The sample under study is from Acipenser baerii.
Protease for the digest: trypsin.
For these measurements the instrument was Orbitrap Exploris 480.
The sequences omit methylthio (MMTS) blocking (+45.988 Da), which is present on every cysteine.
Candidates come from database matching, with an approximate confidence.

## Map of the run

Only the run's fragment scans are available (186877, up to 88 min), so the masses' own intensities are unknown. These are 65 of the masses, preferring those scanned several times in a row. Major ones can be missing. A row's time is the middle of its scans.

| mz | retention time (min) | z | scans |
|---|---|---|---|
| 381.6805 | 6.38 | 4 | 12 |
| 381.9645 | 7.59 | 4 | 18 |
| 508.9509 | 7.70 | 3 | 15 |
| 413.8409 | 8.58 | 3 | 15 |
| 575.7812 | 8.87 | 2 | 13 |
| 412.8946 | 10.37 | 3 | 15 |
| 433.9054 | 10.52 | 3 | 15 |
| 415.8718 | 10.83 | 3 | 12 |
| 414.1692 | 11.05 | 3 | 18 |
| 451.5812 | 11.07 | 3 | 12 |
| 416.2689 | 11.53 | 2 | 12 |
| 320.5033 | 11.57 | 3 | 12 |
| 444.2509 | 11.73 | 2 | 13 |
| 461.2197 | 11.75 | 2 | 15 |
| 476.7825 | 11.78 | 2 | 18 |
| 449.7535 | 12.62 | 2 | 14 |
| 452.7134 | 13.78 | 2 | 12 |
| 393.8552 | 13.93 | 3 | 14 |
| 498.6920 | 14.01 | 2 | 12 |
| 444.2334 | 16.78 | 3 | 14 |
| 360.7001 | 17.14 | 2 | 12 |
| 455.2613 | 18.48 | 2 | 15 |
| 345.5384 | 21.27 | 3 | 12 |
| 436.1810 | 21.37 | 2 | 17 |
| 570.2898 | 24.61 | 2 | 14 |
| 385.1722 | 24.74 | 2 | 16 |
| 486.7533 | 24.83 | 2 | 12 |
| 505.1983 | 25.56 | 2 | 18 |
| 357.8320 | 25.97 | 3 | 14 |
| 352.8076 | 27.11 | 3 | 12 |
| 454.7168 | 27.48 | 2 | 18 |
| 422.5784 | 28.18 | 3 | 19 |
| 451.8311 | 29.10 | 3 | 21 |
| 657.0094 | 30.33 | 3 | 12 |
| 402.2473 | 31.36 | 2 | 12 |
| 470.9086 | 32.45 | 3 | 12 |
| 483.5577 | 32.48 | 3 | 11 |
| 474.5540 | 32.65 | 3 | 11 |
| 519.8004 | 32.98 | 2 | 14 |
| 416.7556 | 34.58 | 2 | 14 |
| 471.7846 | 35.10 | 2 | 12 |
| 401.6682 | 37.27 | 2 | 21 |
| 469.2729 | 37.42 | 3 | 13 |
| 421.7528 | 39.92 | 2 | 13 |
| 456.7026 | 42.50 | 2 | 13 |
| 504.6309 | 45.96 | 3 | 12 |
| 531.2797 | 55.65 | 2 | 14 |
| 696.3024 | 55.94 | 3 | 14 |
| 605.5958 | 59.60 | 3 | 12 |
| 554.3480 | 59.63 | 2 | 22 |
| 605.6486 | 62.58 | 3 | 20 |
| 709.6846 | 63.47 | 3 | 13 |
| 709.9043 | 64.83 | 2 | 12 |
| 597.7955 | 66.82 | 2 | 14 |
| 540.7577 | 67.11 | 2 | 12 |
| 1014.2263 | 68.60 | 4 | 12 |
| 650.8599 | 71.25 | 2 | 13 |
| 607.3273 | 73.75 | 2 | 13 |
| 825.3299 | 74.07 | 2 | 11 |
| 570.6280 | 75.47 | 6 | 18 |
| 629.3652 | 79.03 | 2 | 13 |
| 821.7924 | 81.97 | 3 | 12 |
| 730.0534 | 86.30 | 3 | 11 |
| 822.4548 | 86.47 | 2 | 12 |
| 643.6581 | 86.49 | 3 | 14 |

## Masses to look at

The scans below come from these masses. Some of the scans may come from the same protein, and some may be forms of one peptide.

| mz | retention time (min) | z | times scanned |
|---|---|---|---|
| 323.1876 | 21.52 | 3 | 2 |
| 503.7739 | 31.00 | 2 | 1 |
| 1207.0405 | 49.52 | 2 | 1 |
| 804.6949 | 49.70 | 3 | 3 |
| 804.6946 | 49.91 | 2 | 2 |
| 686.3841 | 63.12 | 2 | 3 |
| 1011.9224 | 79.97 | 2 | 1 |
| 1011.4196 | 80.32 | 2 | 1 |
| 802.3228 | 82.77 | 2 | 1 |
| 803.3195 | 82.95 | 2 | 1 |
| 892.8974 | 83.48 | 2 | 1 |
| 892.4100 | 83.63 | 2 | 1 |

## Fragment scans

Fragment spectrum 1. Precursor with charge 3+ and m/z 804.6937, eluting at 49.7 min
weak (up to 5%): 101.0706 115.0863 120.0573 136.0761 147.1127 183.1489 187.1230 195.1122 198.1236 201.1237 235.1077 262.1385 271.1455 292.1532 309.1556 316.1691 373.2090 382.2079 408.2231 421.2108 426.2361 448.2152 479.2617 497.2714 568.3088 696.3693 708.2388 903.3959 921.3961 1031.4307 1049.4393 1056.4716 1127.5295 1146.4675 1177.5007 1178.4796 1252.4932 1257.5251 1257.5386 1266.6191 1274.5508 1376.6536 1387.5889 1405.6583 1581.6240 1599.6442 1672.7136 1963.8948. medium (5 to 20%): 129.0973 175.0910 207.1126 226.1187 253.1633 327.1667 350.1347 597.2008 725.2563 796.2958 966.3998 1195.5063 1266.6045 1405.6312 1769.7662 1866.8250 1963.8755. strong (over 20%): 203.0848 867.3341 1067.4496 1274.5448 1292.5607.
Matched peaks: 136.0761 -> imm Y, 147.1127 -> y1, 207.1126 -> a2, 235.1077 -> b2, 350.1347 -> b3, 1127.5295 -> y9, 1672.7136 -> y14, 1769.7662 -> y15, 1866.8250 -> y16, 1963.8755 -> y17
Rank 1: SFDVPPPPMDSDHDYYTTISK
Chance of being right: 0.90
Protein: Phosphoglycerate mutase (EOD39_6143, A0A662Z0A7, Acipenser ruthenus)

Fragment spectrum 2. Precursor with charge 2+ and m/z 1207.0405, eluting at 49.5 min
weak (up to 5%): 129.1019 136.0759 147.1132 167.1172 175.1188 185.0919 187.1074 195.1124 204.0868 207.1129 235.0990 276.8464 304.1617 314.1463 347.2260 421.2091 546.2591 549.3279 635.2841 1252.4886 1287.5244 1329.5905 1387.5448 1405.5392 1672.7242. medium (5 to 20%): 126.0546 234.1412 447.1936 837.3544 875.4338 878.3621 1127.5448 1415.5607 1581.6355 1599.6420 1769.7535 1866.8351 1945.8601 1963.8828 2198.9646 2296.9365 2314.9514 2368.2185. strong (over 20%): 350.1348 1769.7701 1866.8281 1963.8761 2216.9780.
Matched peaks: 129.1019 -> y1-H2O, 136.0759 -> imm Y, 147.1132 -> y1, 167.1172 -> int PP-CO, 195.1124 -> int PP, 207.1129 -> a2, 234.1412 -> y2, 347.2260 -> y3, 350.1348 -> b3, 546.2591 -> b5, 549.3279 -> y5, 635.2841 -> int PPPPMD, 875.4338 -> y7, 1127.5448 -> y9, 1329.5905 -> y11, 1672.7242 -> y14, 1769.7701 -> y15, 1866.8281 -> y16, 1945.8601 -> y17-H2O, 1963.8761 -> y17
Rank 1: SFDVPPPPMDSDHDYYTTISK via the M+1 peak
Chance of being right: 0.99
Protein: Phosphoglycerate mutase (EOD39_6143, A0A662Z0A7, Acipenser ruthenus)

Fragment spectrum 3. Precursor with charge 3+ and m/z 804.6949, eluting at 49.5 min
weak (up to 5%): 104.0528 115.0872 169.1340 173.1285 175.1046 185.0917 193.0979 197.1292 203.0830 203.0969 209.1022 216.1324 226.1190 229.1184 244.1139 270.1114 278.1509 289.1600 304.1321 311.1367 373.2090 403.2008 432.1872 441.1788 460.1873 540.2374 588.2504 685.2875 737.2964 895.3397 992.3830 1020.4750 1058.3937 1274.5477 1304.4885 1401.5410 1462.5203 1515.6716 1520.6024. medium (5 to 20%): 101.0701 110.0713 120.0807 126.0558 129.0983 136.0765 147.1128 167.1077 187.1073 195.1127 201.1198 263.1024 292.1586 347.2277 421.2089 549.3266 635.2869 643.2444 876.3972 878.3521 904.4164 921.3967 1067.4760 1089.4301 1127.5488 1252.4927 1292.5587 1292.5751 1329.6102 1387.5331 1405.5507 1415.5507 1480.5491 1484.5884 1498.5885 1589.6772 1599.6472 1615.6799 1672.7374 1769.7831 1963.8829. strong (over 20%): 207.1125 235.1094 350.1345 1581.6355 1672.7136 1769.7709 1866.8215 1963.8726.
The same precursor as scan 1 and at about the same time. The peaks in common include scan 1's b2, b3, y1, y14, y15, y16 and y17.
Matched peaks: 104.0528 -> imm M, 110.0713 -> imm H, 120.0807 -> imm F, 136.0765 -> imm Y, 147.1128 -> y1, 169.1340 -> int VP-CO, 195.1127 -> int PP, 197.1292 -> int VP, 207.1125 -> a2, 216.1324 -> y2-H2O, 235.1094 -> b2, 263.1024 -> int FD, 347.2277 -> y3, 350.1345 -> b3, 441.1788 -> int PPMD, 549.3266 -> y5, 635.2869 -> int PPPPMD, 1672.7136 -> y14, 1769.7709 -> y15, 1866.8215 -> y16, 1963.8726 -> y17
Rank 1: SFDVPPPPMDSDHDYYTTISK
Chance of being right: 0.99
Protein: Phosphoglycerate mutase (EOD39_6143, A0A662Z0A7, Acipenser ruthenus)

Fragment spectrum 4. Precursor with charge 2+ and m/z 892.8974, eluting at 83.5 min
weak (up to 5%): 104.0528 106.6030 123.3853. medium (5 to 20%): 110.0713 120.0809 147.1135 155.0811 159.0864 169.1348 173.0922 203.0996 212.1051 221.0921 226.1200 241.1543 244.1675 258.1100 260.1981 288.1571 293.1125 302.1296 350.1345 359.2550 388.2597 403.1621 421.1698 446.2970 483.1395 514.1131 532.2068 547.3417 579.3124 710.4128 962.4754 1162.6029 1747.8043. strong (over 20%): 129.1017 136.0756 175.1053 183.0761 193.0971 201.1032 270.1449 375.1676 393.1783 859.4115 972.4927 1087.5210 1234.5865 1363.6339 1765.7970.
Matched peaks: 120.0809 -> imm F, 129.1017 -> y1-H2O, 136.0756 -> imm Y, 147.1135 -> y1, 173.0922 -> a2, 183.0761 -> b2-H2O, 193.0971 -> int GY-CO, 221.0921 -> int GY, 258.1100 -> b3, 260.1981 -> y2, 270.1449 -> int TSV-H2O, 288.1571 -> int TSV, 293.1125 -> int YE, 350.1345 -> int GYE, 393.1783 -> a4, 403.1621 -> b4-H2O, 421.1698 -> b4, 446.2970 -> y4, 532.2068 -> b5-H2O, 547.3417 -> y5, 710.4128 -> y6, 859.4115 -> y7, 972.4927 -> y8, 1087.5210 -> y9, 1234.5865 -> y10, 1363.6339 -> y11
Rank 1: EAGYEFDICYTSVLK via the M+1 peak
Chance of being right: 0.99
Protein: Phosphoglycerate mutase (EOD39_6143, A0A662Z0A7, Acipenser ruthenus)

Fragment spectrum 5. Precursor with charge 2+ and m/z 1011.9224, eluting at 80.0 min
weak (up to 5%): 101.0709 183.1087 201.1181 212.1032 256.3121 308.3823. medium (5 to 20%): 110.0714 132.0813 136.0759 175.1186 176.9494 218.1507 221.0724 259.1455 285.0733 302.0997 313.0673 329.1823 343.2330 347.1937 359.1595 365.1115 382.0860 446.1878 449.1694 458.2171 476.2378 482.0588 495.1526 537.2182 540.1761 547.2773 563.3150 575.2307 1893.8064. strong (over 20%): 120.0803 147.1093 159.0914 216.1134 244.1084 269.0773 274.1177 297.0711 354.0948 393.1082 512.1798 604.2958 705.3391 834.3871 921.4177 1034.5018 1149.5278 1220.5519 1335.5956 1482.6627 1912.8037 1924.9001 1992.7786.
Matched peaks: 120.0803 -> imm F, 159.0914 -> imm W, 216.1134 -> int GW-CO, 218.1507 -> y2, 244.1084 -> int GW, 269.0773 -> a2, 297.0711 -> b2, 302.0997 -> int DAD, 329.1823 -> y3-H2O, 347.1937 -> y3, 354.0948 -> b3, 359.1595 -> int ETGA, 393.1082 -> int CGW, 449.1694 -> int FDAD, 476.2378 -> y4, 512.1798 -> a4, 540.1761 -> b4, 547.2773 -> y5, 604.2958 -> y6, 705.3391 -> y7, 834.3871 -> y8, 921.4177 -> y9, 1034.5018 -> y10, 1149.5278 -> y11, 1335.5956 -> y13, 1482.6627 -> y14
Rank 1: FCGWFDADLSETGAEEAK via the M+1 peak
Chance of being right: 0.99
Protein: Phosphoglycerate mutase (EOD39_6143, A0A662Z0A7, Acipenser ruthenus)

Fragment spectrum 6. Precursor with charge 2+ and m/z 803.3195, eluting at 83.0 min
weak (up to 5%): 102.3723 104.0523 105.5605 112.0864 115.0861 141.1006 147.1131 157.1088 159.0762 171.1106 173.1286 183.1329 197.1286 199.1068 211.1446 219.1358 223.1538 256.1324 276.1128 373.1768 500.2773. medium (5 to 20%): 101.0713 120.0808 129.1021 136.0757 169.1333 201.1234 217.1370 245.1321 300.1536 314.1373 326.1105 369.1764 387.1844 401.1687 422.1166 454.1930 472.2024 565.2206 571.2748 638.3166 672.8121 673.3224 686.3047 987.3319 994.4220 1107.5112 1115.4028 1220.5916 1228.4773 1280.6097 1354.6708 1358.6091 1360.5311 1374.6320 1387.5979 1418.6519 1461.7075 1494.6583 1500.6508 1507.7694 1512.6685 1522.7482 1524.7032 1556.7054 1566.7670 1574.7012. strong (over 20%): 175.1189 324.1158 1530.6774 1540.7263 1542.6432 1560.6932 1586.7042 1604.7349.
Matched peaks: 101.0713 -> imm Q, 104.0523 -> imm M, 112.0864 -> imm R-NH3, 157.1088 -> y1-H2O, 175.1189 -> y1, 217.1370 -> a2, 245.1321 -> b2, 324.1158 -> y2, 565.2206 -> y5, 987.3319 -> y8, 1228.4773 -> y10
Rank 1: LMMLQSCWGPSCR via the M+2 peak
Chance of being right: 0.90
Protein: N-acetylglucosamine-6-sulfatase (Gns, A0AAD8DG77, Acipenser oxyrinchus)

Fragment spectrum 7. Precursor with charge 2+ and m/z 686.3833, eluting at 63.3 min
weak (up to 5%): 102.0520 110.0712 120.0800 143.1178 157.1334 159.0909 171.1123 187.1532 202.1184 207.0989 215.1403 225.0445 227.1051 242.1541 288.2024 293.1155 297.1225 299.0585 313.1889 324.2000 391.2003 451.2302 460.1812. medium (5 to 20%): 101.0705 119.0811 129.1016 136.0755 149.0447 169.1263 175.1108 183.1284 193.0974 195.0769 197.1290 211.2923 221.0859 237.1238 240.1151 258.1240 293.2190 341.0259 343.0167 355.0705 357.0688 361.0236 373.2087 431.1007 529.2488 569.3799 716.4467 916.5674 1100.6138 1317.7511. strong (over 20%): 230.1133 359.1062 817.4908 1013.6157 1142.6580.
Matched peaks: 101.0705 -> imm Q, 120.0800 -> imm F, 197.1290 -> int PV, 202.1184 -> a2, 227.1051 -> int EP, 230.1133 -> b2, 288.2024 -> y2, 569.3799 -> y5, 716.4467 -> y6, 817.4908 -> y7, 916.5674 -> y8, 1013.6157 -> y9, 1142.6580 -> y10
Rank 1: TQEPVTFPALLR
Chance of being right: 0.99
Protein: N-acetylglucosamine-6-sulfatase (Gns, A0AAD8DG77, Acipenser oxyrinchus)

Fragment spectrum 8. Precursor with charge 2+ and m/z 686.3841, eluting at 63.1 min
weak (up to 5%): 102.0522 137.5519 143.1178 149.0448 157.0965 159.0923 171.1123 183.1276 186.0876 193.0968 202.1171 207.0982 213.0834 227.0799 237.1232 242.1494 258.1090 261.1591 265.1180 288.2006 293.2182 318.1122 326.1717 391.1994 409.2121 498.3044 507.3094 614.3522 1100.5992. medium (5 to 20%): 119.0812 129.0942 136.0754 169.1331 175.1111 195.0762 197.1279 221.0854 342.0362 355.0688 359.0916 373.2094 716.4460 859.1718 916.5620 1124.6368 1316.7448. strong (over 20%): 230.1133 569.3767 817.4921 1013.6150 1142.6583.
Same precursor as scan 7 and at about the same time. Recurring here: scan 7's b2, y2, y5, y6, y7, y8, y9 and y10.
Matched peaks: 169.1331 -> int PV-CO, 197.1279 -> int PV, 202.1171 -> a2, 230.1133 -> b2, 258.1090 -> int QE, 288.2006 -> y2, 326.1717 -> int EPV, 498.3044 -> y9-H2O^2, 507.3094 -> y9^2, 569.3767 -> y5, 716.4460 -> y6, 817.4921 -> y7, 916.5620 -> y8, 1013.6150 -> y9, 1124.6368 -> y10-H2O, 1142.6583 -> y10
Rank 1: TQEPVTFPALLR
Chance of being right: 0.99
Protein: N-acetylglucosamine-6-sulfatase (Gns, A0AAD8DG77, Acipenser oxyrinchus)

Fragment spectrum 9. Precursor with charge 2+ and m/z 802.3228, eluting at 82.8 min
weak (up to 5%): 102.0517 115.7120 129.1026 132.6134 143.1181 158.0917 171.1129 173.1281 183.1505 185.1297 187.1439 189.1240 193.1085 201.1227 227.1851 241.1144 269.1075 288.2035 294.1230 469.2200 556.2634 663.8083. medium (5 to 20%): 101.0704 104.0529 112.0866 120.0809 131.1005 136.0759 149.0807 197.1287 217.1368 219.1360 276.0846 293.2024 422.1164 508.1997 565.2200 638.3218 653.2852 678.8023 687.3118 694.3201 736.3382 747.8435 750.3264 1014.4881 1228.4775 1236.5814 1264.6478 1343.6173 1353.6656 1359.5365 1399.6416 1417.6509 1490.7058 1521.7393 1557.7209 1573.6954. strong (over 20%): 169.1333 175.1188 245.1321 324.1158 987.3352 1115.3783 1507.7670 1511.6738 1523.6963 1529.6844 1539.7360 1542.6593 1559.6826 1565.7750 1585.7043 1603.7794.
Matched peaks: 101.0704 -> imm Q, 104.0529 -> imm M, 112.0866 -> imm R-NH3, 158.0917 -> y1-NH3, 175.1188 -> y1, 217.1368 -> a2, 245.1321 -> b2, 324.1158 -> y2, 508.1997 -> y4, 565.2200 -> y5, 687.3118 -> b6-NH3, 987.3352 -> y8, 1115.3783 -> y9, 1228.4775 -> y10, 1359.5365 -> y11
Rank 1: LMMLQSCWGPSCR
Chance of being right: 0.99
Protein: N-acetylglucosamine-6-sulfatase (Gns, A0AAD8DG77, Acipenser oxyrinchus)

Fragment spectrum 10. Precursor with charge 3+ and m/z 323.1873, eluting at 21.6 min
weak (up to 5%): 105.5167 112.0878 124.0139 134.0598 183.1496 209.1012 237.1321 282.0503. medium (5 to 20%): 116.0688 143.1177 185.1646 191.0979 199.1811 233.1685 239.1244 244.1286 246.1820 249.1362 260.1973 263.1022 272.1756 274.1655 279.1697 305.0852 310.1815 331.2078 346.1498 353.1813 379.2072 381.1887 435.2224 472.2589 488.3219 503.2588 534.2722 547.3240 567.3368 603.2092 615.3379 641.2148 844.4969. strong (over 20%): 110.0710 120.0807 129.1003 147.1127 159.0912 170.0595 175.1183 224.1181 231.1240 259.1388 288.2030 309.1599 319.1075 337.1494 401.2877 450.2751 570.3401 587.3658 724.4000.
Matched peaks: 110.0710 -> imm H, 112.0878 -> imm R-NH3, 159.0912 -> imm W, 175.1183 -> y1, 191.0979 -> b3^2, 244.1286 -> b2, 288.2030 -> y2, 381.1887 -> b3, 401.2877 -> y3, 570.3401 -> y4-NH3, 587.3658 -> y4
Rank 1: DKHWLIR
Chance of being right: 0.95
Protein: N-acetylglucosamine-6-sulfatase (Gns, A0AAD8DG77, Acipenser oxyrinchus)

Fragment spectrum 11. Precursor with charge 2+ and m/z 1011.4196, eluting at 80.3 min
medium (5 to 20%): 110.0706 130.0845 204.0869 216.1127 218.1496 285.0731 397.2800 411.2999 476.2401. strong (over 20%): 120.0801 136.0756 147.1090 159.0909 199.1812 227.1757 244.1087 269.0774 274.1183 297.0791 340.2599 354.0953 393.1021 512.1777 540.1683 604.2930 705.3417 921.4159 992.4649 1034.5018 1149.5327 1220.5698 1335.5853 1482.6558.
Matched peaks: 120.0801 -> imm F, 130.0845 -> y1-NH3, 159.0909 -> imm W, 216.1127 -> int GW-CO, 218.1496 -> y2, 244.1087 -> int GW, 269.0774 -> a2, 354.0953 -> b3, 393.1021 -> int CGW, 476.2401 -> y4, 512.1777 -> a4, 540.1683 -> b4, 604.2930 -> y6, 705.3417 -> y7, 921.4159 -> y9, 1034.5018 -> y10, 1149.5327 -> y11, 1220.5698 -> y12, 1335.5853 -> y13, 1482.6558 -> y14
Rank 1: FCGWFDADLSETGAEEAK
Chance of being right: 0.99
Protein: Phosphoglycerate mutase (EOD39_6143, A0A662Z0A7, Acipenser ruthenus)

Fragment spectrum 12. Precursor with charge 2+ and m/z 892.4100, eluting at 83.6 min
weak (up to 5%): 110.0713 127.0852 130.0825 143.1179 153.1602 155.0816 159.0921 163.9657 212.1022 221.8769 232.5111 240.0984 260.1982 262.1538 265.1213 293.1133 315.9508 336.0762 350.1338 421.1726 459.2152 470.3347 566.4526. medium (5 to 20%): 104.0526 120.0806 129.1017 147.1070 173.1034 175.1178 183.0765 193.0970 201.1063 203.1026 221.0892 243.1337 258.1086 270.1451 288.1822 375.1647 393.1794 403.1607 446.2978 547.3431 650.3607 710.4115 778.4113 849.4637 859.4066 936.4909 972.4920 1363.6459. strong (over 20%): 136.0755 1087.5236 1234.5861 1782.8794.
Matched peaks: 120.0806 -> imm F, 129.1017 -> y1-H2O, 136.0755 -> imm Y, 183.0765 -> b2-H2O, 240.0984 -> b3-H2O, 258.1086 -> b3, 260.1982 -> y2, 350.1338 -> int GYE, 393.1794 -> a4, 403.1607 -> b4-H2O, 421.1726 -> b4, 446.2978 -> y4, 547.3431 -> y5, 710.4115 -> y6, 859.4066 -> y7, 972.4920 -> y8, 1087.5236 -> y9, 1234.5861 -> y10
Rank 1: EAGYEFDICYTSVLK
Chance of being right: 0.90
Protein: Phosphoglycerate mutase (EOD39_6143, A0A662Z0A7, Acipenser ruthenus)

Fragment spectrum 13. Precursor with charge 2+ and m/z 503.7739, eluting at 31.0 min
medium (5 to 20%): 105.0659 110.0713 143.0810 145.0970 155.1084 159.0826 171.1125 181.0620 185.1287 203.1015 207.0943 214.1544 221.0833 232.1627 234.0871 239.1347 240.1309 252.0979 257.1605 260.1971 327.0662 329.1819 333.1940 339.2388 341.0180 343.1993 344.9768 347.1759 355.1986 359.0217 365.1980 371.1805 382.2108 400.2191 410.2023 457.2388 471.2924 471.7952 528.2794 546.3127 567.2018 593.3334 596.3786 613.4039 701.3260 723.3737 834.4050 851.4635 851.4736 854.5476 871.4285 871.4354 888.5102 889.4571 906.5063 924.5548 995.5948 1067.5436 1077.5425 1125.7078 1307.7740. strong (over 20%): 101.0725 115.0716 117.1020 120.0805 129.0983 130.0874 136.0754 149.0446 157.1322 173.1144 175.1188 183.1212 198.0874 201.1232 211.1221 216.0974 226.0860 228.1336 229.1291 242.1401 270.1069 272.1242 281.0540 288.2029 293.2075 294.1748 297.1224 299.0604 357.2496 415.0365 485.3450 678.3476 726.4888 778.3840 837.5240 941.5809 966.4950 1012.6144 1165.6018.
Matched peaks: none
Rank 1: unidentified

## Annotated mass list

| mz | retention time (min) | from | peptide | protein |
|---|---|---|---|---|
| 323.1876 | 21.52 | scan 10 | DKHWLIR | Gns |
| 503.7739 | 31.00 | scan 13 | unknown | - |
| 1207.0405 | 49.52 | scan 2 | SFDVPPPPMDSDHDYYTTISK via the M+1 peak | Phosphoglycerate mutase (A0A662Z0A7) |
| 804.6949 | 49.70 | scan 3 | SFDVPPPPMDSDHDYYTTISK | Phosphoglycerate mutase (A0A662Z0A7) |
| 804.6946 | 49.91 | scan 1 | SFDVPPPPMDSDHDYYTTISK | Phosphoglycerate mutase (A0A662Z0A7) |
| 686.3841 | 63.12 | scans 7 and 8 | TQEPVTFPALLR | Gns |
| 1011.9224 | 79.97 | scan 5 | FCGWFDADLSETGAEEAK via the M+1 peak | Phosphoglycerate mutase (A0A662Z0A7) |
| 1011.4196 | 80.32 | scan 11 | FCGWFDADLSETGAEEAK | Phosphoglycerate mutase (A0A662Z0A7) |
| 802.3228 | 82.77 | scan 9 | LMMLQSCWGPSCR | Gns |
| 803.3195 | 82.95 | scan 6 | LMMLQSCWGPSCR via the M+2 peak | Gns |
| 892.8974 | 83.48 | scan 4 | EAGYEFDICYTSVLK via the M+1 peak | Phosphoglycerate mutase (A0A662Z0A7) |
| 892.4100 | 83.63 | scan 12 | EAGYEFDICYTSVLK | Phosphoglycerate mutase (A0A662Z0A7) |

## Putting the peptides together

- Scans 1, 2, 3, 4, 5, 11 and 12: 3 peptides of Phosphoglycerate mutase (EOD39_6143, A0A662Z0A7, Acipenser ruthenus). These scans cover residues 208-225, 233-247 and 304-324 of its 440 residues.
- Scans 6, 7, 8, 9 and 10: 3 peptides of N-acetylglucosamine-6-sulfatase (Gns, A0AAD8DG77, Acipenser oxyrinchus). These scans cover residues 113-124, 252-258 and 495-507 of its 540 residues.